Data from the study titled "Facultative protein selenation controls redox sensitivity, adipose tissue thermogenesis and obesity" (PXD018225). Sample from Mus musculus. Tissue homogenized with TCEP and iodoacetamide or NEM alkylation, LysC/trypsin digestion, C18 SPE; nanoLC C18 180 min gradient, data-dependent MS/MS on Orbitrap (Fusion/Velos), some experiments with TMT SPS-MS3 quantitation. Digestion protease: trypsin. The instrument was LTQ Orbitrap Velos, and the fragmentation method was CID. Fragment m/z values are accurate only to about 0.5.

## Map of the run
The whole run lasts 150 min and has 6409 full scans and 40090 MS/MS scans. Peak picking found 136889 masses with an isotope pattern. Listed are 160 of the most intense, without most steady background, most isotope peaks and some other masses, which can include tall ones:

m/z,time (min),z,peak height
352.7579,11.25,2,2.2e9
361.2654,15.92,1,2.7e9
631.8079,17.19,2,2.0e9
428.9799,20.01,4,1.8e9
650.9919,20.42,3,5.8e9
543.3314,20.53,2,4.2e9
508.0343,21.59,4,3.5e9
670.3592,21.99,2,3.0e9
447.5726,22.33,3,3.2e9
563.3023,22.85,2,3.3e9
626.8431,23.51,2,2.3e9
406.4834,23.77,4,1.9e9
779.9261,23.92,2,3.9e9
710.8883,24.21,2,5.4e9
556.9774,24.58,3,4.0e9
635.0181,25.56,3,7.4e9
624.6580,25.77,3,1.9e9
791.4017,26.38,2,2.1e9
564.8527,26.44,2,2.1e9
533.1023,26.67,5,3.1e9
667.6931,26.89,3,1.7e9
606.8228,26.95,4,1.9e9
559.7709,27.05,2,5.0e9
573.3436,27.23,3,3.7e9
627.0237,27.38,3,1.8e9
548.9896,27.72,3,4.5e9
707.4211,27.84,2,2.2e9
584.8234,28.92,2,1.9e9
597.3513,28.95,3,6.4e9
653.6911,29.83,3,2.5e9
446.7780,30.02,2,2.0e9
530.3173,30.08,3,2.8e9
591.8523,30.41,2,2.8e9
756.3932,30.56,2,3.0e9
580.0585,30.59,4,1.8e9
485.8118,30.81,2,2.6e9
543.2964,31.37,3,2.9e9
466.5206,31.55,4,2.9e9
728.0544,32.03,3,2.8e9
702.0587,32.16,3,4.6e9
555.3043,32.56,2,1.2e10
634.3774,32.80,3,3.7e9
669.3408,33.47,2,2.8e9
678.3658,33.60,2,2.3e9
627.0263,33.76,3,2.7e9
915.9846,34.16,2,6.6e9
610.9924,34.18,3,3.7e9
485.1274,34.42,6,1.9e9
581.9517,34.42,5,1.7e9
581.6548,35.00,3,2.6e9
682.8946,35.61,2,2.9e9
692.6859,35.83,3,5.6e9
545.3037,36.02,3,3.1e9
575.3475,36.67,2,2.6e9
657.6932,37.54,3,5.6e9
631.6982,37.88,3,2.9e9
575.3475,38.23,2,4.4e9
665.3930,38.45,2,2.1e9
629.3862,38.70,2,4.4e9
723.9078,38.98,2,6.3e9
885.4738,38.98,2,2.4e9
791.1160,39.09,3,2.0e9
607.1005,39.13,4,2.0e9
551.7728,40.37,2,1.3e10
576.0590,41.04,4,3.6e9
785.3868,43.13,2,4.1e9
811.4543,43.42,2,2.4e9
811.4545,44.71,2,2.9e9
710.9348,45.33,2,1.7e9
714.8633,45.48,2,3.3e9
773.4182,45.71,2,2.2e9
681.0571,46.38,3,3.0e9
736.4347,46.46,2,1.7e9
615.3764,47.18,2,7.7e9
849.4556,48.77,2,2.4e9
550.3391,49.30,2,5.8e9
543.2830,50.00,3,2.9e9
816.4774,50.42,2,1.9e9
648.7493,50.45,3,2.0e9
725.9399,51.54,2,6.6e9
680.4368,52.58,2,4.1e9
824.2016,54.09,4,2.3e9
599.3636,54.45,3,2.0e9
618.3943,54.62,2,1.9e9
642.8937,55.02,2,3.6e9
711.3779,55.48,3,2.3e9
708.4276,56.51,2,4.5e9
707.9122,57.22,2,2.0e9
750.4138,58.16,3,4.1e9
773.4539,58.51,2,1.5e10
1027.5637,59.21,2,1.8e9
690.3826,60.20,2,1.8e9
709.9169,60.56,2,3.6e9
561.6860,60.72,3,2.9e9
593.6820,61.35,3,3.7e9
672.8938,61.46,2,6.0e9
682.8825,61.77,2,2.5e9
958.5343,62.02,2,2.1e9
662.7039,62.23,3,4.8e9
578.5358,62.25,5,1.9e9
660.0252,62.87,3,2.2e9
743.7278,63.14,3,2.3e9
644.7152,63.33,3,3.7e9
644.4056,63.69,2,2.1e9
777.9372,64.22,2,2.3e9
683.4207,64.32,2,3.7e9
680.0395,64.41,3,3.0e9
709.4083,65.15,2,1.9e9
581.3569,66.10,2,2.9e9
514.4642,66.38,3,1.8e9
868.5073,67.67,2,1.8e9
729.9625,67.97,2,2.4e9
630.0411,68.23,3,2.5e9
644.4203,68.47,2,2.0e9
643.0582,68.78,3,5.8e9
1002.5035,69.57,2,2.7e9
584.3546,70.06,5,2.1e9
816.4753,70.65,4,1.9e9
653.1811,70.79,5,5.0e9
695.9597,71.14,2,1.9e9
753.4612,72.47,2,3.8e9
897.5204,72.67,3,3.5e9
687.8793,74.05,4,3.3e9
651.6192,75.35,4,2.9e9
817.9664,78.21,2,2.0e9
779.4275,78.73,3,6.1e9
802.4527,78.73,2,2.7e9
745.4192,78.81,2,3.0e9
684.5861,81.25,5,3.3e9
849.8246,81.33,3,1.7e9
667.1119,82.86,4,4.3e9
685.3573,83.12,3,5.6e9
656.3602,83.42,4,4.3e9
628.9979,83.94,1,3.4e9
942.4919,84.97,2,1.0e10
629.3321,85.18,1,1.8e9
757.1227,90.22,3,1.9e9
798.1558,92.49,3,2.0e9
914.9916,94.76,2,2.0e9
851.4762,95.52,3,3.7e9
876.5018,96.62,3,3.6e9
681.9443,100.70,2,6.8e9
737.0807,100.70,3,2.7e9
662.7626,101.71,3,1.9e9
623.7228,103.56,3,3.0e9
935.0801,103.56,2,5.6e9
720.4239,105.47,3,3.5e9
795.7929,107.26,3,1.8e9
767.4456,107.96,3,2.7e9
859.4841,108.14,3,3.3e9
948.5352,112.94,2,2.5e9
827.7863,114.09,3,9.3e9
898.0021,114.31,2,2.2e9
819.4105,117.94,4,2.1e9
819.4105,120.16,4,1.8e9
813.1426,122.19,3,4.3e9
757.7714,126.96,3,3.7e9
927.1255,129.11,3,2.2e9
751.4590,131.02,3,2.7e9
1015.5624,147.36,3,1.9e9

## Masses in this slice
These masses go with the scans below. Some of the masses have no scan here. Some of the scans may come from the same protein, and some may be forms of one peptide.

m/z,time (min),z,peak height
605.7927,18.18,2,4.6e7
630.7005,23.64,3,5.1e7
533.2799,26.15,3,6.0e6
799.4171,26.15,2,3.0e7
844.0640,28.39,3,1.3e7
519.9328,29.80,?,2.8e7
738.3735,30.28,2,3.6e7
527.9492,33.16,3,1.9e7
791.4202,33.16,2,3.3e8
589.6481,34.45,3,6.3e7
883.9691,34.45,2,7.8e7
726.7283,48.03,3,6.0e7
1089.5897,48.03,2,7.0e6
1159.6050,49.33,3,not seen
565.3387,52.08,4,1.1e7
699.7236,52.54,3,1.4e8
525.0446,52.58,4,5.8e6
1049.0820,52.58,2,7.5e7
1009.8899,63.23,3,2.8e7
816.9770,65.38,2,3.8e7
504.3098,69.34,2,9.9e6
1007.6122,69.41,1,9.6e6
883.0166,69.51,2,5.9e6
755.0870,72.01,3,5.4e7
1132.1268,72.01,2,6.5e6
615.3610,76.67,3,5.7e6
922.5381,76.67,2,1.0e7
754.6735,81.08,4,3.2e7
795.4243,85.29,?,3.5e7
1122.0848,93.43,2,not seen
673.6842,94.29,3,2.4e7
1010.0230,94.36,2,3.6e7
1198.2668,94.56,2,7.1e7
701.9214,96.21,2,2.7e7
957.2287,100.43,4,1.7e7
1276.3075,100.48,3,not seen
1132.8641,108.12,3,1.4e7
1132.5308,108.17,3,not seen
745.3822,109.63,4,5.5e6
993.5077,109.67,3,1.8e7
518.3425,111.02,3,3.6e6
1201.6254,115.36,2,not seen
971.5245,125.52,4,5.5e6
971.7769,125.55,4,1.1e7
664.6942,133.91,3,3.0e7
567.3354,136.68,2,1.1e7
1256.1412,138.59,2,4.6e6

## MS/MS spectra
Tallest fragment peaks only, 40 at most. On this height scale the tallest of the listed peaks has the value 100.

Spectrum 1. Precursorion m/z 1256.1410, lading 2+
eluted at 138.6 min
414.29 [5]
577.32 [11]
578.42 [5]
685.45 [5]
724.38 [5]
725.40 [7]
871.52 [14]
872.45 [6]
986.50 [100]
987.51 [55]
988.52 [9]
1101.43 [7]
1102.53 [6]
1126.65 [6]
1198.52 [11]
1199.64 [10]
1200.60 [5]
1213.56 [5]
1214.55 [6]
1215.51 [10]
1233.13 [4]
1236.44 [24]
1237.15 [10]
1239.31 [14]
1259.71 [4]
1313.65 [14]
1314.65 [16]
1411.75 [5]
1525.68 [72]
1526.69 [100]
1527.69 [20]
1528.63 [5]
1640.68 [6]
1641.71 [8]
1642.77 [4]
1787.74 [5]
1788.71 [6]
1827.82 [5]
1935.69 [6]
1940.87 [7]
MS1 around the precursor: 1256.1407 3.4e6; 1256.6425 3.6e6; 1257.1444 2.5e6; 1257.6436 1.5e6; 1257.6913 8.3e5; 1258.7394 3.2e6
Peptide call: (+229.16)-LAYFFDPDVLTEGELAPNDR
Posterior probability: 0.99
Source protein: Terminal uridylyltransferase 7 (Tut7, Q5BLK4)
Assignments:
ion	m/z
b2	414.29
b3	577.32
b3 iso1	578.42
y6	685.45
b4	724.38
b5 or y8	871.52
b6	986.50
b6 iso1	987.51
y10	1101.43
b8	1198.52
b8 iso1	1199.64
y11	1214.55
y12	1313.65
y13-NH3	1411.75
y14	1525.68
y16	1787.74
y16 iso1	1788.71

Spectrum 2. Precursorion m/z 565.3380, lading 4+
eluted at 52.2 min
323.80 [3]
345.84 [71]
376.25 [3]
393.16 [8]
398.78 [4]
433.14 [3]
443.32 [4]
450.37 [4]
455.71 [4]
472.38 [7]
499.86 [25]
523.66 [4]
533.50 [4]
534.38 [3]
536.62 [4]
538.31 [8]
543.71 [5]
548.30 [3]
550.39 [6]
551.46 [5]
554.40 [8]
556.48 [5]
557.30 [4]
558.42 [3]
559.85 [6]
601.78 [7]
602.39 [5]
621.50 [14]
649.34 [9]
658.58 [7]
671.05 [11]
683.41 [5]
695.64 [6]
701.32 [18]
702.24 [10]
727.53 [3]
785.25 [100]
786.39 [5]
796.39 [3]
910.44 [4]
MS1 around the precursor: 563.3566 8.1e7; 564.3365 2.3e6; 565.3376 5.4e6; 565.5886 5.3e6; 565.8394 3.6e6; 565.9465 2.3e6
Peptide call: (+229.16)-SREVLELGQVLDTGK(+229.16)R
Posterior probability: 0.99
Source protein: Protein canopy homolog 4 (Cnpy4, Q8BQ47)
Assignments:
ion	m/z
y4^2	345.84
b3	602.39
b9^2	621.50
y10-H2O^2	649.34
y10^2	658.58
b10^2	671.05
b4-H2O	683.41
b4	701.32
b4 iso1	702.24
b11^2	727.53
b12^2	785.25

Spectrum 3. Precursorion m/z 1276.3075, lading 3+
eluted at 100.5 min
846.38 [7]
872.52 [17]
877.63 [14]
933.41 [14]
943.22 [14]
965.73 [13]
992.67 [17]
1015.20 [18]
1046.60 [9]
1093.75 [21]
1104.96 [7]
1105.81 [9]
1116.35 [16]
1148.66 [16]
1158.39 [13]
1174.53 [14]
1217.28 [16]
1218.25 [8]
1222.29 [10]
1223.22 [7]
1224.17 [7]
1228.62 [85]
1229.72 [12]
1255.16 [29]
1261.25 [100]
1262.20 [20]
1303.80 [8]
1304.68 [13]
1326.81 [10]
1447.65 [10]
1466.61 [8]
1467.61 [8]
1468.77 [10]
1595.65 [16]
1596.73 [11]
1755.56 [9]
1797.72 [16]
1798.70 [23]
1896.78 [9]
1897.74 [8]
Peptide call: (+229.16)-AK(+229.16)VDEFPLC(+125.05)GHM(+15.99)VSDEYEQLSSEALEAAR via the M+3 peak
Posterior probability: 0.80
Not ruled out: (+229.16)-AK(+229.16)VDEFP(+15.99)LC(+125.05)GHMVSDEYEQLSSEALEAAR via the M+3 peak, 0.10
These differ only in where the modification sits.
Source protein: Large ribosomal subunit protein uL16 (Rpl10, Q6ZWV3) (or a close relative)
Assignments (best match):
ion	m/z
y8	846.38
b4	872.52
y9	933.41
y10	1046.60
b6	1148.66
y11	1174.53
b28^3	1217.28
b7-NH3	1228.62
b7-NH3 iso1	1229.72
b17^2	1261.25
y13	1466.61
y14	1595.65
y14 iso1	1596.73
y16	1797.72
y17	1896.78
y17 iso1	1897.74

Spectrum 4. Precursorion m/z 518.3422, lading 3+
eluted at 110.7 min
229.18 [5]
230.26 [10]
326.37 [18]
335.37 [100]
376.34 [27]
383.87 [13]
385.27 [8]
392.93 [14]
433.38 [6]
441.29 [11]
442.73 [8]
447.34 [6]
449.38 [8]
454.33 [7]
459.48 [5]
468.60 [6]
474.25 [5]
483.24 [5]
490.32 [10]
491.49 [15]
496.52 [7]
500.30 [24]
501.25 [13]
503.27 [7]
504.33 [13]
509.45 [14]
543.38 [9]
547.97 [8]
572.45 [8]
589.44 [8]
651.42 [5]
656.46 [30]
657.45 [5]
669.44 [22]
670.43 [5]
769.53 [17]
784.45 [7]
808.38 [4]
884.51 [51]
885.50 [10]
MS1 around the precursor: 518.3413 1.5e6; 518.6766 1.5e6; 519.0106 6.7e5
Peptide call: (+229.16)-K(+229.16)PEAPPVK(+229.16)
Posterior probability: 0.85
Source protein: Titin (Ttn, A2ASS6)
Assignments:
ion	m/z
y4^2	335.37
y1	376.34
b4^2	442.73
b5^2	491.49
y3	572.45
b7^2	589.44
a2	656.46
y4	669.44
y4 iso1	670.43
b4	884.51
b4 iso1	885.50

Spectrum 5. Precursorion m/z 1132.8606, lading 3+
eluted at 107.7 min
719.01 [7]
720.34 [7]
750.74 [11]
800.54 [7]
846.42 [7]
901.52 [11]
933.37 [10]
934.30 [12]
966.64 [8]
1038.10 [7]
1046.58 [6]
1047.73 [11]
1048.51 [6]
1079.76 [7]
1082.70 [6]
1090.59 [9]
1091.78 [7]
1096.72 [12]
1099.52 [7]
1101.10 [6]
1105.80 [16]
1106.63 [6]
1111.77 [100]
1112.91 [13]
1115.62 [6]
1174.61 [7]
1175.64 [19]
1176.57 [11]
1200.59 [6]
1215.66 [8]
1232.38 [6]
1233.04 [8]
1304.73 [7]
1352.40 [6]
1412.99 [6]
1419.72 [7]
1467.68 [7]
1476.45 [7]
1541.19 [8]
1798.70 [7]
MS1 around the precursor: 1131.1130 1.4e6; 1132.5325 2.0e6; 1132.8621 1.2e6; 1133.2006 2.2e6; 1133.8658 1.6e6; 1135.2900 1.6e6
Peptide call: (+229.16)-VDEFPLC(+125.05)GHM(+15.99)VSDEYEQ(+0.98)LSSEALEAAR
Posterior probability: 0.75
Not ruled out: (+229.16)-VDEFP(+15.99)LC(+125.05)GHMVSDEYEQ(+0.98)LSSEALEAAR, 0.05
These differ only in where the modification sits.
Source protein: Large ribosomal subunit protein uL16 (Rpl10, Q6ZWV3) (or a close relative)
Assignments (best match):
ion	m/z
b4	720.34
b10^2	750.74
y8	846.42
y9	933.37
b15-H2O^2	1038.10
y10	1046.58
y19-H2O^2	1082.70
b16^2	1111.77
y11	1175.64
y11 iso1	1176.57
b8	1215.66
b18^2	1233.04
y12	1304.73
y24^2	1412.99
b22^2	1419.72
y13	1467.68
b23^2	1476.45
y16	1798.70

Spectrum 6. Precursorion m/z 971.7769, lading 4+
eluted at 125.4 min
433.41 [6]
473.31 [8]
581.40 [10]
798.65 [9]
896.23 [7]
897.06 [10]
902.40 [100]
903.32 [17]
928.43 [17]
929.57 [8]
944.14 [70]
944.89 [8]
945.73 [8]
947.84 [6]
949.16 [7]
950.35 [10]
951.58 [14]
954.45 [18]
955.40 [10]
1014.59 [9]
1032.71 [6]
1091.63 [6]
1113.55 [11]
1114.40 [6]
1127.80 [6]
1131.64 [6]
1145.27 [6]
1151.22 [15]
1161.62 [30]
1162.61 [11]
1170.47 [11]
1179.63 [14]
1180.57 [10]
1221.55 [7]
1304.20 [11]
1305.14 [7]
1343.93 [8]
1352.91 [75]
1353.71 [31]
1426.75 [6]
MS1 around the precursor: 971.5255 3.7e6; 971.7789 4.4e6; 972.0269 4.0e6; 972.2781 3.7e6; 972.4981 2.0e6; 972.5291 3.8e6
Peptide call: (+229.16)-LSLALAFSFPPVASEQPHSELGNTQQQTELGK(+229.16) via the M+1 peak
Posterior probability: 0.90
Source protein: Fructose-bisphosphate aldolase (Aldoa, A6ZI44)
Assignments:
ion	m/z
y2	433.41
b7^2	473.31
b6	798.65
y23^3	902.40
b16^2	944.14
b7	945.73
y15^2	950.35
y24^3	951.58
b8-H2O or y7-H2O	1014.59
b9-H2O or y19-H2O^2	1161.62
y19^2	1170.47
b9	1179.63
b9 iso1	1180.57
y22^2	1304.20
y23-H2O^2	1343.93
y23^2	1352.91

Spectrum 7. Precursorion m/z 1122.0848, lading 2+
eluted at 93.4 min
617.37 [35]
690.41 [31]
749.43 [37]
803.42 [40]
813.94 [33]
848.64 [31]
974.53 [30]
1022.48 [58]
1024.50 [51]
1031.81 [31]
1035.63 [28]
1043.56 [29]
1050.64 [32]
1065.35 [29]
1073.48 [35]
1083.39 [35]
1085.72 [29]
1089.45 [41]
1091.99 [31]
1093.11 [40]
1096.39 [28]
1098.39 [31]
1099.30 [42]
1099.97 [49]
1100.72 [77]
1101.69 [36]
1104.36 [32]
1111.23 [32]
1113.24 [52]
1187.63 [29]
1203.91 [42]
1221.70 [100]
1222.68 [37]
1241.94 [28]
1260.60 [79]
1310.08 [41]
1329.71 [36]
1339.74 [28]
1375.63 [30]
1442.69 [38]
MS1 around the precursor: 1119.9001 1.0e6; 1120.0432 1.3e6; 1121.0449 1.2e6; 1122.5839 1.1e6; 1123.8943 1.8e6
Peptide call: no peptide assigned

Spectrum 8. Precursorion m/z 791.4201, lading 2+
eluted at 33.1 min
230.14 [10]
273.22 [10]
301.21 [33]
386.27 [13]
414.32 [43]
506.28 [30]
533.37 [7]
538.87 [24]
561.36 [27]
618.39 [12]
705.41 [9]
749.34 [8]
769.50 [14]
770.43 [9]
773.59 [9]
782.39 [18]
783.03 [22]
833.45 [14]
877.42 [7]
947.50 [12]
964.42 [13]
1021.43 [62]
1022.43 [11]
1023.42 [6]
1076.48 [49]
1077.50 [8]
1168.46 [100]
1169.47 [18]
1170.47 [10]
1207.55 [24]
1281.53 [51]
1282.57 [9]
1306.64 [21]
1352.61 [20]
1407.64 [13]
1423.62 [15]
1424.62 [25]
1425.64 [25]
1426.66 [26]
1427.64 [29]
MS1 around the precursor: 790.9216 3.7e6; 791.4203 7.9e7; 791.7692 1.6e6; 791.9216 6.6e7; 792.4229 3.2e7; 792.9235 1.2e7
Peptide call: (+229.16)-AIFGSQNEMVTR
Posterior probability: 0.99
Source protein: Calcium-independent phospholipase A2-gamma (Pnpla8, Q8K1N1)
Assignments:
ion	m/z
a1	273.22
b1	301.21
a2	386.27
b2	414.32
y4	506.28
a3	533.37
b3	561.36
b4	618.39
b5	705.41
y6	749.34
precursor-H2O^2	782.39
b6	833.45
y7	877.42
b7	947.50
y8	964.42
y9	1021.43
y9 iso1	1022.43
b8	1076.48
b8 iso1	1077.50
y10	1168.46
y10 iso1	1169.47
b9	1207.55
y11	1281.53
y11 iso1	1282.57
b10	1306.64
b11	1407.64

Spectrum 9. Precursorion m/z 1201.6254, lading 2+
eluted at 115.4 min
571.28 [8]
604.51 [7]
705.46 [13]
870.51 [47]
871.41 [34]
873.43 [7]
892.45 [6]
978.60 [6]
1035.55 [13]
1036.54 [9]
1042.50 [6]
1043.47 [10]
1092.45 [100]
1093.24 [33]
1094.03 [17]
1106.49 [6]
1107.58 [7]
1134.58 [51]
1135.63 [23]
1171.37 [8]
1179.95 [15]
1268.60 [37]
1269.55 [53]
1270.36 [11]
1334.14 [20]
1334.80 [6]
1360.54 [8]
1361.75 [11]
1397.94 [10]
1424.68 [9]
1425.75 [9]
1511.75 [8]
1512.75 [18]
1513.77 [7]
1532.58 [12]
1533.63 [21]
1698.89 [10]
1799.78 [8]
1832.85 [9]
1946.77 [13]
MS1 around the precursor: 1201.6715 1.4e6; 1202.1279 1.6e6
Peptide call: (+229.16)-QVFTWSGVPEGDGLEWPIR
Posterior probability: 0.99
Source protein: Palmitoyltransferase ZDHHC6 (Zdhhc6, Q9CPV7)
Assignments:
ion	m/z
y4	571.28
b3	604.51
b4	705.46
y7	870.51
y7 iso1	871.41
b5-H2O	873.43
b6	978.60
b7	1035.55
b7 iso1	1036.54
y9	1042.50
a8	1106.49
b8	1134.58
b8 iso1	1135.63
y10	1171.37
y11	1268.60
b10	1360.54
y13	1424.68
y13 iso1	1425.75
y14	1511.75

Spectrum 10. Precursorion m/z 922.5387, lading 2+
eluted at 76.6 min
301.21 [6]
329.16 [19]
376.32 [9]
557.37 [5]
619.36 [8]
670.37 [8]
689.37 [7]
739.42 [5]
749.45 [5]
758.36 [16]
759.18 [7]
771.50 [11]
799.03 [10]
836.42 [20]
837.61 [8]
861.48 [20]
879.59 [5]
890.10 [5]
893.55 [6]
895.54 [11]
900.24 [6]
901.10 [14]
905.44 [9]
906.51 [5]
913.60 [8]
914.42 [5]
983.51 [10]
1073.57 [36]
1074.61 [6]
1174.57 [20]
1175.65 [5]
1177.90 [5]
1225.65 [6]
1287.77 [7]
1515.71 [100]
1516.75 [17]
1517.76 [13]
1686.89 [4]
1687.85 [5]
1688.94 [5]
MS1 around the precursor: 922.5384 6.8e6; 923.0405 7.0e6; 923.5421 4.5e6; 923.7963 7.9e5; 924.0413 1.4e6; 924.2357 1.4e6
Peptide call: (+229.16)-VPMITPDLESGVK(+229.16)
Posterior probability: 0.99
Source protein: Plexin-A2 (Plxna2, P70207)
Assignments:
ion	m/z
a1	301.21
b1	329.16
y1	376.32
b3	557.37
y4	619.36
b4	670.37
y12-H2O^2	749.45
y12^2	758.36
b5	771.50
y6	861.48
precursor-H2O^2	913.60
b7	983.51
y8	1073.57
y8 iso1	1074.61
y9	1174.57
y9 iso1	1175.65
b9	1225.65
y10	1287.77
y12	1515.71
y12 iso1	1516.75

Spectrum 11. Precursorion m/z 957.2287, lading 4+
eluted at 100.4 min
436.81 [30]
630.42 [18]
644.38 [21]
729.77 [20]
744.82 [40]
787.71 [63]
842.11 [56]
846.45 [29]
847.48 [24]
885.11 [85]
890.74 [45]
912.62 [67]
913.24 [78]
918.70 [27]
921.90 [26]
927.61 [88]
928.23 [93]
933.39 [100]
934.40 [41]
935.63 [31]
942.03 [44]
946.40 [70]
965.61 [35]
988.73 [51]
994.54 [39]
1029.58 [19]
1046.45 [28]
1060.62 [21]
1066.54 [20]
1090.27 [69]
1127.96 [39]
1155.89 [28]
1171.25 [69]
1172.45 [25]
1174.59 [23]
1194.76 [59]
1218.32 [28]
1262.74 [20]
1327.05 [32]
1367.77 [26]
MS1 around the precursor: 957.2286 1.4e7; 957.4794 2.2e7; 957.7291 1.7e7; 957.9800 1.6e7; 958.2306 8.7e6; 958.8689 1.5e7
Peptide call: (+229.16)-AK(+229.16)VDEFPLC(+125.05)GHM(+15.99)VSDEYEQLSSEALEAAR via the M+2 peak
Posterior probability: 0.85
Source protein: Large ribosomal subunit protein uL16 (Rpl10, Q6ZWV3) (or a close relative)
Assignments:
ion	m/z
b4^2	436.81
y6 or a2	630.42
y8	846.45
y9	933.39
y9 iso1	934.40
y24^3	942.03
y10-NH3	1029.58
y10	1046.45
y11	1174.59

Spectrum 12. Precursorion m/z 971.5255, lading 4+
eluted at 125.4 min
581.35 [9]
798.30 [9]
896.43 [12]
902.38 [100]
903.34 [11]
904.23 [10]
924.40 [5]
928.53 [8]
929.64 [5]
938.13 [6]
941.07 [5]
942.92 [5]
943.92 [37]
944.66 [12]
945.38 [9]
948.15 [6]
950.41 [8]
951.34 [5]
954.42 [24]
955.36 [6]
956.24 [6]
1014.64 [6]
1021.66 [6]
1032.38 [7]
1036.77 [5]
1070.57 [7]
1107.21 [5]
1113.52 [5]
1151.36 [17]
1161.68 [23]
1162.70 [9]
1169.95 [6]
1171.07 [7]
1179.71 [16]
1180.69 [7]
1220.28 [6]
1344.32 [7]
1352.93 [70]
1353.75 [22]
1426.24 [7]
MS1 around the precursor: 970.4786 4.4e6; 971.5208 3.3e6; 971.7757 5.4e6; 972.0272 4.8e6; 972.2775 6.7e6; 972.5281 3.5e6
Peptide call: (+229.16)-LSLALAFSFPPVASEQPHSELGNTQQQTELGK(+229.16)
Posterior probability: 0.90
Source protein: Fructose-bisphosphate aldolase (Aldoa, A6ZI44)
Assignments:
ion	m/z
b6	798.30
y23^3	902.38
b16^2	944.66
b7	945.38
b9	1179.71
b9 iso1	1180.69
y23^2 or b24-H2O^2	1352.93

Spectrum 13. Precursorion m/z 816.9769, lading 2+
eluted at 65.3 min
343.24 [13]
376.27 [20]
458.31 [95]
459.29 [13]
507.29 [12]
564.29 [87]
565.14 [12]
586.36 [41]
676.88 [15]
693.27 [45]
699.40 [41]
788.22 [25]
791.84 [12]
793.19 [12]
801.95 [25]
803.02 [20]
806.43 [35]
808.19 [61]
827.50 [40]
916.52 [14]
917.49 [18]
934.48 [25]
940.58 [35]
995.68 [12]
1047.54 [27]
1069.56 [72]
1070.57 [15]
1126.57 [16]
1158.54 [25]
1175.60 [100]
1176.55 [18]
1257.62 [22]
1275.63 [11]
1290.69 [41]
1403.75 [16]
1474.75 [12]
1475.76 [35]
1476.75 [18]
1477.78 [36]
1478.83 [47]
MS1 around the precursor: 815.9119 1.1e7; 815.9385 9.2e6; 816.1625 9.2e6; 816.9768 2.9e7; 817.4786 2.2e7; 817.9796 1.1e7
Peptide call: (+229.16)-LDQLQLEGMK(+229.16)
Posterior probability: 0.99
Source protein: Calcium-independent phospholipase A2-gamma (Pnpla8, Q8K1N1)
Assignments:
ion	m/z
b1	343.24
y1	376.27
b2	458.31
b2 iso1	459.29
y2	507.29
y3	564.29
y3 iso1	565.14
b3	586.36
y4	693.27
b4	699.40
y5	806.43
precursor-H2O^2	808.19
b5	827.50
y6-H2O	916.52
y6-NH3	917.49
y6	934.48
b6	940.58
y7	1047.54
b7	1069.56
b7 iso1	1070.57
b8	1126.57
y8-NH3	1158.54
y8	1175.60
y8 iso1	1176.55
b9	1257.62
y9	1290.69

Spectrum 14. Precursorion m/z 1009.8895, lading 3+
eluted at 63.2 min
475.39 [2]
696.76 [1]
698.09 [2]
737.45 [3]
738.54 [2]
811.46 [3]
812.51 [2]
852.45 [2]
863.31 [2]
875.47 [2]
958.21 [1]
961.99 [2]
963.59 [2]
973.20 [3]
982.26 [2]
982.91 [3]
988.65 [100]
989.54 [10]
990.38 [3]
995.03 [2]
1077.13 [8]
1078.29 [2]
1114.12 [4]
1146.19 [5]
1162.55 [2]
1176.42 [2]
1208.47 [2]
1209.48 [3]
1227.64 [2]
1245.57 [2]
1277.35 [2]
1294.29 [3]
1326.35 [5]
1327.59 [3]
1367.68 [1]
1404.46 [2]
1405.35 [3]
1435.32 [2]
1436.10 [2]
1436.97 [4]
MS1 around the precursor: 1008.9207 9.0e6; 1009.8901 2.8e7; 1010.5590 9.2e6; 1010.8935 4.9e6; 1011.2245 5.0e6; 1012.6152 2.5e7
Peptide call: (+229.16)-FHVM(+15.99)DVQGSTEASAIK(+229.16)DYVVK(+229.16)
Posterior probability: 0.90
Source protein: Protein disulfide-isomerase A4 (Pdia4, P08003)
Assignments:
ion	m/z
y4	737.45
y4 iso1	738.54
y16^2	1077.13
b17^2	1146.19
y18^2	1208.47
y20^2	1326.35

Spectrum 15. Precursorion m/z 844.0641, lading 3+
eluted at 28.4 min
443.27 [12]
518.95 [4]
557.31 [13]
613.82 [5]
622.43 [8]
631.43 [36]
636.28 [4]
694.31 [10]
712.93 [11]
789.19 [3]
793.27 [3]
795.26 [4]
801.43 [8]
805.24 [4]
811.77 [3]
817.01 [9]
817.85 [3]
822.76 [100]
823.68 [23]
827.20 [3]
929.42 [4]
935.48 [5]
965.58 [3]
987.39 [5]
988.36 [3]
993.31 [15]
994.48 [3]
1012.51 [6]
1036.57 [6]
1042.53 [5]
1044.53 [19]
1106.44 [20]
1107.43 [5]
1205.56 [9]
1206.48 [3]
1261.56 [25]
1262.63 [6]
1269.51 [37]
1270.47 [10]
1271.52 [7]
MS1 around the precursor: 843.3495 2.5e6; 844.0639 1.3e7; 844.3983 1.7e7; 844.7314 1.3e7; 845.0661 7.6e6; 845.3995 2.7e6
Peptide call: (+229.16)-DM(+15.99)GSC(+125.05)EIYPQTIQHNPNGR
Posterior probability: 0.99
Source protein: Coatomer subunit beta' (Copb2, O55029)
Assignments:
ion	m/z
y4	443.27
y9^2	518.95
y5	557.31
y11-H2O^2	622.43
y11^2	631.43
b4	636.28
y6	694.31
y12^2	712.93
y8	935.48
b14^2	987.39
b6	993.31
b6 iso1	994.48
y9	1036.57
b15^2	1044.53
b7	1106.44
b7 iso1	1107.43
y11	1261.56
y11 iso1	1262.63
b8	1269.51
b8 iso1	1270.47

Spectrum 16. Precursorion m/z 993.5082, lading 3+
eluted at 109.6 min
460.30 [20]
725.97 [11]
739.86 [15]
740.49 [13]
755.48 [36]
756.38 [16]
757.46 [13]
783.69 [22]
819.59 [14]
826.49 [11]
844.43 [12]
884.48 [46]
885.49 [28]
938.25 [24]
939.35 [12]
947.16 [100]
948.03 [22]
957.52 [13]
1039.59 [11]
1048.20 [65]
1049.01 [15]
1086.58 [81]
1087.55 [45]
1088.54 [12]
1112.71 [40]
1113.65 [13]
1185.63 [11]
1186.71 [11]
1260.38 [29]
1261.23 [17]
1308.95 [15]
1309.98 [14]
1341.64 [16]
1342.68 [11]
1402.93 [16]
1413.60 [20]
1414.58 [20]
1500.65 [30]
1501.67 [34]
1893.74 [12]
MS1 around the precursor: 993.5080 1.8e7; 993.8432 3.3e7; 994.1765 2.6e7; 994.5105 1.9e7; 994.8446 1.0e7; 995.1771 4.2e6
Peptide call: (+229.16)-MVPTVSLEPTGHSC(+125.05)WDEPLSIAVR
Posterior probability: 0.99
Source protein: Acyl-coenzyme A thioesterase 5 (Acot5, Q6Q2Z6)
Assignments:
ion	m/z
b2	460.30
b12^2	739.86
y7	755.48
y7 iso1	756.38
b13^2	783.69
y13^2	819.59
b6-H2O	826.49
b6	844.43
y8	884.48
y8 iso1	885.49
y16^2	947.16
b7	957.52
b16^2	1048.20
b8	1086.58
b8 iso1	1087.55
b17^2	1112.71
y10	1185.63
y22^2	1260.38
b11	1341.64
b11 iso1	1342.68
b23^2	1402.93
y11	1413.60
y11 iso1	1414.58
y12	1500.65
y12 iso1	1501.67

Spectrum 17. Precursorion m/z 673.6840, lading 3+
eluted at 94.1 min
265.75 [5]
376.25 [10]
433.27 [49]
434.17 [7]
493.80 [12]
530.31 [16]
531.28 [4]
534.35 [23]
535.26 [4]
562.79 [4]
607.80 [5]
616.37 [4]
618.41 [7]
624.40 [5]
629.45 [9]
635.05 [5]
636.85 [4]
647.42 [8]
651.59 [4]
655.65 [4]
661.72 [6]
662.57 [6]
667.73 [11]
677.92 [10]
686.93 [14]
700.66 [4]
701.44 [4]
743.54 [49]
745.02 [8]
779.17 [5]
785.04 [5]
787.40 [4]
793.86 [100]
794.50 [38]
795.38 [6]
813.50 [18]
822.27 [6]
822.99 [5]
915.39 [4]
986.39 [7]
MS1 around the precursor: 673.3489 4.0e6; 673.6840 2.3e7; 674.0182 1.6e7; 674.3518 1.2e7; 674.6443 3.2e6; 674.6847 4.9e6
Peptide call: (+229.16)-DC(+125.05)LTQAC(+125.05)SALTGK(+229.16)
Posterior probability: 0.99
Source protein: ADP-ribosylation factor-related protein 1 (Arfrp1, Q8BXL7)
Assignments:
ion	m/z
y1	376.25
y2	433.27
y2 iso1	434.17
b6^2	493.80
y3	534.35
y3 iso1	535.26
y4-H2O	629.45
y4	647.42
b9-H2O^2	677.92
b9^2	686.93
b10^2	743.54
b4	787.40
b11^2	793.86
b12-H2O^2	813.50
b12^2	822.27
b5	915.39
b6	986.39

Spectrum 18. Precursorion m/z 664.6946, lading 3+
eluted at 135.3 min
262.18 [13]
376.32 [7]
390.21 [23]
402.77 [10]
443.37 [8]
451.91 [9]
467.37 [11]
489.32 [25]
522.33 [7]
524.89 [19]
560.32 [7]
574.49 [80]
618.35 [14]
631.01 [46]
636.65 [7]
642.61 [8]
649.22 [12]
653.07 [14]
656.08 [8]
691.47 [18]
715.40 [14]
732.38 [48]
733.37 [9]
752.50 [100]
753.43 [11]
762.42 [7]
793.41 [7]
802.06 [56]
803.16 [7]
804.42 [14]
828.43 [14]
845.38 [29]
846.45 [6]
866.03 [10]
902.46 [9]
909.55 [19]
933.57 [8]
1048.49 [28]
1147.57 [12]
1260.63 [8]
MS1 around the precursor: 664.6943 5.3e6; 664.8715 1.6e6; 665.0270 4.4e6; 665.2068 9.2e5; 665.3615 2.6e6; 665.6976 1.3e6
Peptide call: (+229.16)-GGVTFLEDVLNEVQSR
Posterior probability: 0.99
Source protein: Probable arginine--tRNA ligase, mitochondrial (Rars2, Q3U186)
Assignments:
ion	m/z
y2	262.18
y3	390.21
b6^2	402.77
b3	443.37
b7^2	467.37
y4	489.32
b8^2	524.89
b9^2	574.49
y5	618.35
b10^2	631.01
b5	691.47
y6-NH3	715.40
y6	732.38
y6 iso1	733.37
b12^2	752.50
b13^2	802.06
b6	804.42
y7-NH3	828.43
y7	845.38
y7 iso1	846.45
b14^2	866.03
b15^2	909.55
b7	933.57
b8	1048.49
b9	1147.57
b10	1260.63

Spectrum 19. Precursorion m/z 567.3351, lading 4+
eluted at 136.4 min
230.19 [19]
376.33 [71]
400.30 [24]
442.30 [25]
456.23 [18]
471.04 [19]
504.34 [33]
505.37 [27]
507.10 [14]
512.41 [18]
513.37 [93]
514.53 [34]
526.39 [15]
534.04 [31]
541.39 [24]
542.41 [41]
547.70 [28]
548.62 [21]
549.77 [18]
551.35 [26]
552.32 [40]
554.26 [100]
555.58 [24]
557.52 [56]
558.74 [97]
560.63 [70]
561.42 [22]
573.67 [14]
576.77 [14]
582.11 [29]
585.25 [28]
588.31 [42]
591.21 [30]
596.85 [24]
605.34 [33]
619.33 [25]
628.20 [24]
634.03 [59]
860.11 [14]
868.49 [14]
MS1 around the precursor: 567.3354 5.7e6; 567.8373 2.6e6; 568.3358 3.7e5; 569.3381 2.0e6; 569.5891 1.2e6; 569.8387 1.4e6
Peptide call: unidentified

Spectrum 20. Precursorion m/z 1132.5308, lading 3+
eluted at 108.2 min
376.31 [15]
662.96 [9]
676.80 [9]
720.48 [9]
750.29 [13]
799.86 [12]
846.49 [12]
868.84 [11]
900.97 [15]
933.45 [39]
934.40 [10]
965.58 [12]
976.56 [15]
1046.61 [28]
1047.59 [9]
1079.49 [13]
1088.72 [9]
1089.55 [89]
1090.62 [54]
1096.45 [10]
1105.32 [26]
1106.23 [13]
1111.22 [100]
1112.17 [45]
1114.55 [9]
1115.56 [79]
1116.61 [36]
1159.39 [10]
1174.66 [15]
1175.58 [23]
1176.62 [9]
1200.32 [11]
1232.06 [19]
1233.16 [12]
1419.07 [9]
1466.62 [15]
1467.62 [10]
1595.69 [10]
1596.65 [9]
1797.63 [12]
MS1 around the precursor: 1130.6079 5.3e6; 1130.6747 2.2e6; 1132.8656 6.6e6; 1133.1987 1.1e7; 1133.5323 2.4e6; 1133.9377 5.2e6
Peptide call: (+229.16)-VDEFPLC(+125.05)GHM(+15.99)VSDEYEQLSSEALEAAR
Posterior probability: 0.99
Source protein: Large ribosomal subunit protein uL16 (Rpl10, Q6ZWV3) (or a close relative)
Assignments:
ion	m/z
b9^2	676.80
b4	720.48
b10^2	750.29
b11^2	799.86
y8	846.49
b13^2	900.97
y9	933.45
y9 iso1	934.40
b14^2	965.58
y10	1046.61
y10 iso1	1047.59
b16^2 or y20-NH3^2	1111.22
y11	1174.66
b17^2	1175.58
b18^2	1232.06
b22^2	1419.07
y13 or b23-H2O^2	1466.62
y14	1595.69
y14 iso1	1596.65

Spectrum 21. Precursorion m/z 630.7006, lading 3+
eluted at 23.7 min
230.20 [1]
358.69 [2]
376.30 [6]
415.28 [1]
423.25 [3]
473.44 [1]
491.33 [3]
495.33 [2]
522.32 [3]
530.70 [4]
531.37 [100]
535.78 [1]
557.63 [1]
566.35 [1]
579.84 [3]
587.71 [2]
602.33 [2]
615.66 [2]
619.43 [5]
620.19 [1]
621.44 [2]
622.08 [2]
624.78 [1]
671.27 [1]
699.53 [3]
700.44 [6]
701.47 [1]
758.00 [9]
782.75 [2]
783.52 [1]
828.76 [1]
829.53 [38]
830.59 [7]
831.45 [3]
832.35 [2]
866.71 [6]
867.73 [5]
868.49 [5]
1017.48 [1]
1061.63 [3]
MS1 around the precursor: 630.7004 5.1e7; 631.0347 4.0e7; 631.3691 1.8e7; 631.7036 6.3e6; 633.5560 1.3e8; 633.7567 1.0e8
Peptide call: (+229.16)-K(+229.16)EETDPLQDK(+229.16)
Posterior probability: 0.99
Source protein: Protein FAM210A (Fam210a, Q8BGY7)
Assignments:
ion	m/z
b2^2	358.69
y1	376.30
b3^2	423.25
y2	491.33
b5-H2O^2	522.32
b5^2	531.37
b6^2	579.84
y3	619.43
b2-NH3	699.53
b8^2	700.44
b9^2	758.00
y5	829.53
y5 iso1	830.59
b5	1061.63

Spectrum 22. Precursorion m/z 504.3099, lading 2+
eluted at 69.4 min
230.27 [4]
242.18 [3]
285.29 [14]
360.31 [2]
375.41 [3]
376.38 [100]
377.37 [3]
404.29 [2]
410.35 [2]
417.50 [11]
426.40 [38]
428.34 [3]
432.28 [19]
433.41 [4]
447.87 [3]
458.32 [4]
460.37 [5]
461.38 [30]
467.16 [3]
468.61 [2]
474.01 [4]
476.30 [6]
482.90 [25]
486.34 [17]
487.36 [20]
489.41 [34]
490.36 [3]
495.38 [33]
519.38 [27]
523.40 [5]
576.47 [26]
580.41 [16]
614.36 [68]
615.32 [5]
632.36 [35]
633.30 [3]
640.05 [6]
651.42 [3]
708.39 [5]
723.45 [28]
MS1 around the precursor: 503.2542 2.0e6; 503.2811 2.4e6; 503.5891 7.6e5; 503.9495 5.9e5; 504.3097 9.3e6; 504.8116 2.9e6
Peptide call: LGNFSLK(+229.16)
Posterior probability: 0.95
Source protein: Terminal uridylyltransferase 7 (Tut7, Q5BLK4)
Assignments:
ion	m/z
b3	285.29
y1	376.38
y1 iso1	377.37
a4	404.29
b4	432.28
b4 iso1	433.41
y6^2	447.87
y2	489.41
y2 iso1	490.36
precursor-H2O^2	495.38
b5	519.38
y3	576.47
b6-H2O	614.36
b6	632.36
b6 iso1	633.30
y4	723.45

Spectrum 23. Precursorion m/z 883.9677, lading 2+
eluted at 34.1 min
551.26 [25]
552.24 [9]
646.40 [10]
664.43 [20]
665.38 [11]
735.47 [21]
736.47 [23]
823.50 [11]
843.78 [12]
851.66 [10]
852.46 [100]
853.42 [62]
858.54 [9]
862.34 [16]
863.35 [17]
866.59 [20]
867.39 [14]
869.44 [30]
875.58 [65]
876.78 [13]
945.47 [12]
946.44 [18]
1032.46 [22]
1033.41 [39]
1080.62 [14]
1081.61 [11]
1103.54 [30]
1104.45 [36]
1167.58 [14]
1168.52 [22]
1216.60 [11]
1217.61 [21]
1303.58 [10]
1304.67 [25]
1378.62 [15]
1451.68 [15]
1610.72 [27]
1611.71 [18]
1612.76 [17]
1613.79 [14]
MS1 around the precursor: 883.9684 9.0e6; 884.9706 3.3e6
Peptide call: (+229.16)-SFSLASSGNSPISQR
Posterior probability: 0.99
Source protein: Oxysterol-binding protein-related protein 11 (Osbpl11, Q8CI95)
Assignments:
ion	m/z
b3	551.26
b3 iso1	552.24
b4-H2O	646.40
b4	664.43
b4 iso1	665.38
b5	735.47
y8	858.54
y9	945.47
y10	1032.46
b9	1080.62
b9 iso1	1081.61
y11	1103.54
b10	1167.58
y12	1216.60
y13	1303.58

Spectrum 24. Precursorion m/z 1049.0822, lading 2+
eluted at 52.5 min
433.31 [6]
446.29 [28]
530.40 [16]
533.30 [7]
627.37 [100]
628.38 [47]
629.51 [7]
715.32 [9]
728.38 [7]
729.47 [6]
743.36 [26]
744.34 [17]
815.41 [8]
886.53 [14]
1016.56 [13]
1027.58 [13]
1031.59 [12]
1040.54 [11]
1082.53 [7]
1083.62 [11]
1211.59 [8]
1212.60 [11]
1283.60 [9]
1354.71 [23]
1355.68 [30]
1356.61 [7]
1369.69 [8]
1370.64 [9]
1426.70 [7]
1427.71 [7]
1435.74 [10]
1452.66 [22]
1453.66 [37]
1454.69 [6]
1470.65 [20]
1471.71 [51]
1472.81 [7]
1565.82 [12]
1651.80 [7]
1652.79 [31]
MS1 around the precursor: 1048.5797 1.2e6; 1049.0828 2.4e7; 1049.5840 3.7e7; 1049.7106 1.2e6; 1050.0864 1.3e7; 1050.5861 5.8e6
Peptide call: (+229.16)-TDSPLPLEEASTPPGK(+229.16)
Posterior probability: 0.99
Source protein: Transmembrane protein 115 (Tmem115, Q9WUH1)
Assignments:
ion	m/z
y2	433.31
b2	446.29
y3	530.40
b3	533.30
y4	627.37
y4 iso1	628.38
a5	715.32
y5	728.38
b5	743.36
y6	815.41
y7	886.53
b8	1082.53
b9	1211.59
y11	1354.71
b11	1369.69
b12-H2O	1452.66
b12	1470.65
y14	1651.80

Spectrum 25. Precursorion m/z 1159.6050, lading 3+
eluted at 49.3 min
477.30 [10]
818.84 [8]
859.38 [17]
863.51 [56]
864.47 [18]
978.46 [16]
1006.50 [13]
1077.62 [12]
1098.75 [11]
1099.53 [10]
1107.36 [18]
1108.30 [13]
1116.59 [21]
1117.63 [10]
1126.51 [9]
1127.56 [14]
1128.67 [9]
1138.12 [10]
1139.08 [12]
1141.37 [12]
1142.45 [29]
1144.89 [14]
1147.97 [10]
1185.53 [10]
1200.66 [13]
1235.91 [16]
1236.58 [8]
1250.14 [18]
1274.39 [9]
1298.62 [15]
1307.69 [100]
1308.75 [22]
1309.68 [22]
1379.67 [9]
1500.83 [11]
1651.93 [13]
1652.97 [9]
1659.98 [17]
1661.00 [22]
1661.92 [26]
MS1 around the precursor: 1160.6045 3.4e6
Peptide call: (+229.16)-SENGLEFTSSGSANTETTK(+229.16)VN(+0.98)GSLETK(+229.16)
Posterior probability: 0.90
Source protein: Non-selective voltage-gated ion channel VDAC1 (Vdac1, Q60932)
Assignments:
ion	m/z
y2	477.30
b6	859.38
y6	863.51
y6 iso1	864.47
y7 or a7	978.46
b7	1006.50
y8	1077.62
y17^2	1098.75
y18^2	1142.45
y19^2	1185.53
b19^2	1200.66
y20^2	1236.58
b20^2	1250.14
b21-H2O^2	1298.62
b21^2	1307.69
b23^2	1379.67
b25^2	1500.83

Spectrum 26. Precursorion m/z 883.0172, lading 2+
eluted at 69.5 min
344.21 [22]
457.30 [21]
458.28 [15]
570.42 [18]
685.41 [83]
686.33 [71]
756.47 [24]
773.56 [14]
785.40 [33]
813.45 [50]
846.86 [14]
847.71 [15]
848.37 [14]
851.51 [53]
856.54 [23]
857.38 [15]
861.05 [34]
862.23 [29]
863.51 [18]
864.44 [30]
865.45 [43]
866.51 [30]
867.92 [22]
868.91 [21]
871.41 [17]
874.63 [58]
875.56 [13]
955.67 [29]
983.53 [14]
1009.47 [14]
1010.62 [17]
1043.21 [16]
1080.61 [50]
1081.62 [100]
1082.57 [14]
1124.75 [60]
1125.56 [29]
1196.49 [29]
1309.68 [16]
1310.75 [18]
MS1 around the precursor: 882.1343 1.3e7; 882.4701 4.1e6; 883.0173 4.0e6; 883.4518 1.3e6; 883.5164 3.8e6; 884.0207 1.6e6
Peptide call: (+229.16)-NLLDAQPPQLGTLR
Posterior probability: 0.90
Source protein: Protein FAM210A (Fam210a, Q8BGY7)
Assignments:
ion	m/z
b1	344.21
b2	457.30
b3	570.42
b4	685.41
b5	756.47
a6	856.54
y8-H2O	863.51
y9	1009.47
y10	1080.61

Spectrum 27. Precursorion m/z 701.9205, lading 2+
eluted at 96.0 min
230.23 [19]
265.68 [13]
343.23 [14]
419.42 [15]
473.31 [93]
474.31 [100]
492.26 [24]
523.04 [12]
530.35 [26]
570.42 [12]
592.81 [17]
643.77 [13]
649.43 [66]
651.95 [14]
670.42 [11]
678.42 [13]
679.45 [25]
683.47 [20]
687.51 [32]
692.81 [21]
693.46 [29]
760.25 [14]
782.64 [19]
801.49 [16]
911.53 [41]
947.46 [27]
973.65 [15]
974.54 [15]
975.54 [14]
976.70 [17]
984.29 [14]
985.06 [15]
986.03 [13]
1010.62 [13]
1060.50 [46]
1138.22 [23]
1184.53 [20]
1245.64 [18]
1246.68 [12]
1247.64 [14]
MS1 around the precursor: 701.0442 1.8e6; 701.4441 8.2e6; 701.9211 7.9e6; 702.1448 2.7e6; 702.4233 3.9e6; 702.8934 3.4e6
Peptide call: (+229.16)-IINIVEVMSR
Posterior probability: 0.99
Source protein: Autophagy-related protein 101 (Atg101, Q9D8Z6)
Assignments:
ion	m/z
b1	343.23
y8^2	474.31
y4	492.26
b3	570.42
b4	683.47
precursor-H2O^2	692.81
b5	782.64
b6	911.53
y8	947.46
b7	1010.62
y9	1060.50

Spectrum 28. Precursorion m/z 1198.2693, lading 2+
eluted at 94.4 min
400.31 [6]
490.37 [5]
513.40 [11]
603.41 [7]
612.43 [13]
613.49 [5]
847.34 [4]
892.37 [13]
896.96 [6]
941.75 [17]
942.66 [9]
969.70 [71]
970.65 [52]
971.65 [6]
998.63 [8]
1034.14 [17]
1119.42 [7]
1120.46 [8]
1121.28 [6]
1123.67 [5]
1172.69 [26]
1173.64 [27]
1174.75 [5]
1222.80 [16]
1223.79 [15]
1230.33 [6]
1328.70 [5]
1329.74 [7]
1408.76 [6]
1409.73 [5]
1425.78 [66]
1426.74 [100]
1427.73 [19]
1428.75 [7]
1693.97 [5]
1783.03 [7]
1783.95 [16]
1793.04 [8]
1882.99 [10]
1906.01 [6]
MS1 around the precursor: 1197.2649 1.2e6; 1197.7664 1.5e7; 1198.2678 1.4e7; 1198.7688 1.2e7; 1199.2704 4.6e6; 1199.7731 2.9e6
Peptide call: (+229.16)-VAIVK(+229.16)PGVPMEIVLNK(+229.16) via the M+1 peak
Posterior probability: 0.99
Source protein: Hypoxia up-regulated protein 1 (Hyou1, Q9JKR6)
Assignments:
ion	m/z
b2	400.31
y2	490.37
b3	513.40
y3	603.41
b4	612.43
b4 iso1	613.49
y12^2	892.37
y13^2 or a5	941.75
b5	969.70
b5 iso1	970.65
y15^2	1034.14
b7	1123.67
y8	1172.69
b8	1222.80
y10	1328.70
y11-NH3	1408.76
y11-NH3 iso1	1409.73
y11	1425.78
y12	1783.03

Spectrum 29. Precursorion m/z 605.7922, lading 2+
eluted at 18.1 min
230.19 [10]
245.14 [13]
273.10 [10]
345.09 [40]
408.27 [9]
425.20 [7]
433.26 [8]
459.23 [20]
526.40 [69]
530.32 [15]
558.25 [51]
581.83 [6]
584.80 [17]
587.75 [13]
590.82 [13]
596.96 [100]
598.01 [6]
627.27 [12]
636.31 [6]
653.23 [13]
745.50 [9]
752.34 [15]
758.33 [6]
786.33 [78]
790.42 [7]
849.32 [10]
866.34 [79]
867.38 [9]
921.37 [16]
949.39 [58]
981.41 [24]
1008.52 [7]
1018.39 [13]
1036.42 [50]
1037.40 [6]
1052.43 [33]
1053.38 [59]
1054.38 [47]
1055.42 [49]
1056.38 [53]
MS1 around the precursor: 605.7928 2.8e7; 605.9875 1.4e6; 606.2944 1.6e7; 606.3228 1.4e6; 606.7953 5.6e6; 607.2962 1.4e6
Peptide call: (+229.16)-DNVC(+125.05)YSR
Posterior probability: 0.99
Source protein: Large ribosomal subunit protein mL66 (Mrps18a, Q99N85)
Assignments:
ion	m/z
y2-NH3	245.14
b1	345.09
y3	425.20
b2	459.23
a3	530.32
b3	558.25
precursor-H2O^2	596.96
y4-NH3	636.31
y4	653.23
y5	752.34
a4	758.33
b4	786.33
y6-NH3	849.32
y6	866.34
y6 iso1	867.38
a5	921.37
b5	949.39
a6	1008.52
b6-H2O	1018.39
b6	1036.42
b6 iso1	1037.40

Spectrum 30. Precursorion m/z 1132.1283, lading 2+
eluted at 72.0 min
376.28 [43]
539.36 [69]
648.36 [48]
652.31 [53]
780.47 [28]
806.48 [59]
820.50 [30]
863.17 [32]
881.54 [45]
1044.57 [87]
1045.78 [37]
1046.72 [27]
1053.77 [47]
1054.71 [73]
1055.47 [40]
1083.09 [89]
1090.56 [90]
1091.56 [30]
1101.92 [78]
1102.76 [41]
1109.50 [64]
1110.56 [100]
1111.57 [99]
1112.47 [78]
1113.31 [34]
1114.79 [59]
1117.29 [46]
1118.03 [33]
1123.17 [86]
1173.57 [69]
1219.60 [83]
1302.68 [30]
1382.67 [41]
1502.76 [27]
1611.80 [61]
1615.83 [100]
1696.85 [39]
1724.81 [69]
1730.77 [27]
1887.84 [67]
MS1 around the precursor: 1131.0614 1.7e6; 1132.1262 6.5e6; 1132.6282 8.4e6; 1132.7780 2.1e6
Peptide call: (+229.16)-FRDLSIEEYTQIYK(+229.16)
Posterior probability: 0.99
Source protein: Probable arginine--tRNA ligase, mitochondrial (Rars2, Q3U186)
Assignments:
ion	m/z
y1	376.28
y2	539.36
b3	648.36
y3	652.31
y4	780.47
b11^2	806.48
a5	820.50
y5	881.54
y6	1044.57
b7	1090.56
b7 iso1	1091.56
precursor-H2O^2	1123.17
y7	1173.57
b8	1219.60
y8	1302.68
b9	1382.67
y10	1502.76
b11	1611.80
y11	1615.83
b12	1724.81
y12	1730.77
b13	1887.84

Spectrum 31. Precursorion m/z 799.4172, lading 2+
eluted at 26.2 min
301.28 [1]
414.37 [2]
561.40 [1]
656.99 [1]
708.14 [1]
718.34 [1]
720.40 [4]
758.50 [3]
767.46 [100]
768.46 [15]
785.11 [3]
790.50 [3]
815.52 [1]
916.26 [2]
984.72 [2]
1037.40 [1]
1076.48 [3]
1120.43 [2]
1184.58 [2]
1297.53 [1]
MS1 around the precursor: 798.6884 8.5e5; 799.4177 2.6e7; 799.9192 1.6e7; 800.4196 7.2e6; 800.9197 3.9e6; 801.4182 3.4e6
Against scan 8, the neutral mass is about 15.99 Da heavier. Recurring here: scan 8's b1, b2, b3 and b8.
Peptide call: (+229.16)-AIFGSQNEM(+15.99)VTR
Posterior probability: 0.90
Source protein: Calcium-independent phospholipase A2-gamma (Pnpla8, Q8K1N1)
Assignments:
ion	m/z
b1	301.28
b2	414.37
b3	561.40
precursor-H2O^2	790.50
b6-H2O	815.52
b8	1076.48

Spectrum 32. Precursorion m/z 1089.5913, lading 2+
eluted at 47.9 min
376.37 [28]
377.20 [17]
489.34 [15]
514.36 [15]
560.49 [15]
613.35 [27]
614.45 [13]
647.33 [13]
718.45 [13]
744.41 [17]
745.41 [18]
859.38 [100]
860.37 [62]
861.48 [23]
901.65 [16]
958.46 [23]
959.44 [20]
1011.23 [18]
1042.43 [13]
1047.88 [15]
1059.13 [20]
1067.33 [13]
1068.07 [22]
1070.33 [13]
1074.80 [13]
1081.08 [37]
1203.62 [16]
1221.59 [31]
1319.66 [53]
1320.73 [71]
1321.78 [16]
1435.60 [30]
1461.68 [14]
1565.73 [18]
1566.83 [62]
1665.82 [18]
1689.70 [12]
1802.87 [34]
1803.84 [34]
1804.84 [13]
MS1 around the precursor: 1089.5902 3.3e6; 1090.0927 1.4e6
Peptide call: (+229.16)-FHVMDVQGSTEASAIK(+229.16)
Posterior probability: 0.99
Source protein: Protein disulfide-isomerase A4 (Pdia4, P08003)
Assignments:
ion	m/z
y1	376.37
b1	377.20
y2	489.34
b2	514.36
y3	560.49
b3	613.35
b3 iso1	614.45
y4	647.33
y5	718.45
b4	744.41
b5	859.38
b5 iso1	860.37
y15^2	901.65
b6	958.46
y10-NH3	1203.62
y11	1319.66
y13	1565.73
b14	1689.70
b15	1802.87
b15 iso1	1803.84

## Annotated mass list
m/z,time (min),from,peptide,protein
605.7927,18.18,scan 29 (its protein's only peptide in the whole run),(+229.16)-DNVC(+125.05)YSR,Mrps18a (rests on one peptide)
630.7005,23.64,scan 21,(+229.16)-K(+229.16)EETDPLQDK(+229.16),Fam210a
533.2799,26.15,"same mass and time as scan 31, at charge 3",(+229.16)-AIFGSQNEM(+15.99)VTR,Pnpla8
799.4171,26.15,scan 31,(+229.16)-AIFGSQNEM(+15.99)VTR,Pnpla8
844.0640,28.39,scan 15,(+229.16)-DM(+15.99)GSC(+125.05)EIYPQTIQHNPNGR,Copb2
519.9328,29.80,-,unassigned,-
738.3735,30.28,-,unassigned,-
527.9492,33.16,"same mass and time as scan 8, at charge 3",(+229.16)-AIFGSQNEMVTR,Pnpla8
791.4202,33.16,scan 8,(+229.16)-AIFGSQNEMVTR,Pnpla8
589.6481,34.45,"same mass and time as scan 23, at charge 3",(+229.16)-SFSLASSGNSPISQR,Osbpl11
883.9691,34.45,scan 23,(+229.16)-SFSLASSGNSPISQR,Osbpl11
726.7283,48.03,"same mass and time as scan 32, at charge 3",(+229.16)-FHVMDVQGSTEASAIK(+229.16),Pdia4
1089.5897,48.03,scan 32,(+229.16)-FHVMDVQGSTEASAIK(+229.16),Pdia4
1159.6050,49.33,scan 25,(+229.16)-SENGLEFTSSGSANTETTK(+229.16)VN(+0.98)GSLETK(+229.16),Vdac1
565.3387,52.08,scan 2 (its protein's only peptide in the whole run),(+229.16)-SREVLELGQVLDTGK(+229.16)R,Cnpy4 (rests on one peptide)
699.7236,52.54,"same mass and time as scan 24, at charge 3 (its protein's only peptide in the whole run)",(+229.16)-TDSPLPLEEASTPPGK(+229.16),Tmem115 (rests on one peptide)
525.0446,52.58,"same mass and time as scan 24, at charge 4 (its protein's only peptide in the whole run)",(+229.16)-TDSPLPLEEASTPPGK(+229.16),Tmem115 (rests on one peptide)
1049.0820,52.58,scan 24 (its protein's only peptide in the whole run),(+229.16)-TDSPLPLEEASTPPGK(+229.16),Tmem115 (rests on one peptide)
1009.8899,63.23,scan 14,(+229.16)-FHVM(+15.99)DVQGSTEASAIK(+229.16)DYVVK(+229.16),Pdia4
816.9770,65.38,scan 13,(+229.16)-LDQLQLEGMK(+229.16),Pnpla8
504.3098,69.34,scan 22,LGNFSLK(+229.16),Tut7
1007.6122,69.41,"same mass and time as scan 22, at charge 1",LGNFSLK(+229.16),Tut7
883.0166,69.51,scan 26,(+229.16)-NLLDAQPPQLGTLR,Fam210a
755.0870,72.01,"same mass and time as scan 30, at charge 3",(+229.16)-FRDLSIEEYTQIYK(+229.16),Rars2
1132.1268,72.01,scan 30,(+229.16)-FRDLSIEEYTQIYK(+229.16),Rars2
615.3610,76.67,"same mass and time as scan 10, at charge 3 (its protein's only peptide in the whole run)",(+229.16)-VPMITPDLESGVK(+229.16),Plxna2 (rests on one peptide)
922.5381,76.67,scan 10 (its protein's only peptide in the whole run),(+229.16)-VPMITPDLESGVK(+229.16),Plxna2 (rests on one peptide)
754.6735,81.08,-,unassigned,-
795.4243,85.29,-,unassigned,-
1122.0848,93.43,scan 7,unassigned,-
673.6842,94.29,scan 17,(+229.16)-DC(+125.05)LTQAC(+125.05)SALTGK(+229.16),Arfrp1
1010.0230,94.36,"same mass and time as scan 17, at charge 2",(+229.16)-DC(+125.05)LTQAC(+125.05)SALTGK(+229.16),Arfrp1
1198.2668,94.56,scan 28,(+229.16)-VAIVK(+229.16)PGVPMEIVLNK(+229.16) via the M+1 peak,Hyou1
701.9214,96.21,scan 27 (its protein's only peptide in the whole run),(+229.16)-IINIVEVMSR,Atg101 (rests on one peptide)
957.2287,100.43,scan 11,(+229.16)-AK(+229.16)VDEFPLC(+125.05)GHM(+15.99)VSDEYEQLSSEALEAAR via the M+2 peak,Rpl10 (or a close relative)
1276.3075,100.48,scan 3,(+229.16)-AK(+229.16)VDEFPLC(+125.05)GHM(+15.99)VSDEYEQLSSEALEAAR via the M+3 peak (site uncertain),Rpl10 (or a close relative)
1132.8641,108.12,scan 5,(+229.16)-VDEFPLC(+125.05)GHM(+15.99)VSDEYEQ(+0.98)LSSEALEAAR (site uncertain),Rpl10 (or a close relative)
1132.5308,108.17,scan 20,(+229.16)-VDEFPLC(+125.05)GHM(+15.99)VSDEYEQLSSEALEAAR,Rpl10 (or a close relative)
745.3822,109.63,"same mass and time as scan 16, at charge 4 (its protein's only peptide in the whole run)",(+229.16)-MVPTVSLEPTGHSC(+125.05)WDEPLSIAVR,Acot5 (rests on one peptide)
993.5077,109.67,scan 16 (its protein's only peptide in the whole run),(+229.16)-MVPTVSLEPTGHSC(+125.05)WDEPLSIAVR,Acot5 (rests on one peptide)
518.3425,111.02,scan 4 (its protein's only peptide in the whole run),(+229.16)-K(+229.16)PEAPPVK(+229.16),Ttn (rests on one peptide)
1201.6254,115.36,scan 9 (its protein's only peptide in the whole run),(+229.16)-QVFTWSGVPEGDGLEWPIR,Zdhhc6 (rests on one peptide)
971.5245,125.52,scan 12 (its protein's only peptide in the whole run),(+229.16)-LSLALAFSFPPVASEQPHSELGNTQQQTELGK(+229.16),Aldoa (rests on one peptide)
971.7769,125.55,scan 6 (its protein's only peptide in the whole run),(+229.16)-LSLALAFSFPPVASEQPHSELGNTQQQTELGK(+229.16) via the M+1 peak,Aldoa (rests on one peptide)
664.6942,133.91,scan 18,(+229.16)-GGVTFLEDVLNEVQSR,Rars2
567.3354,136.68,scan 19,unassigned,-
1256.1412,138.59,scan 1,(+229.16)-LAYFFDPDVLTEGELAPNDR,Tut7

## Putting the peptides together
- Scans 1 and 22: 2 peptides of Terminal uridylyltransferase 7 (Tut7, Q5BLK4). These scans cover residues 494-500 and 1322-1341 of its 1491 residues.
- Scans 3, 5, 11 and 20: 2 peptides of Large ribosomal subunit protein uL16 (Rpl10, Q6ZWV3). These scans cover residues 41-69 of its 214 residues. Each could also come from a close relative.
- Scans 8, 13 and 31: 2 peptides of Calcium-independent phospholipase A2-gamma (Pnpla8, Q8K1N1). These scans cover residues 112-123 and 721-730 of its 776 residues.
- Scans 14 and 32: 2 peptides of Protein disulfide-isomerase A4 (Pdia4, P08003). These scans cover residues 364-384 of its 638 residues.
- Scans 18 and 30: 2 peptides of Probable arginine--tRNA ligase, mitochondrial (Rars2, Q3U186). These scans cover residues 244-257 and 388-403 of its 578 residues.
- Scans 21 and 26: 2 peptides of Protein FAM210A (Fam210a, Q8BGY7). These scans cover residues 69-82 and 110-119 of its 273 residues.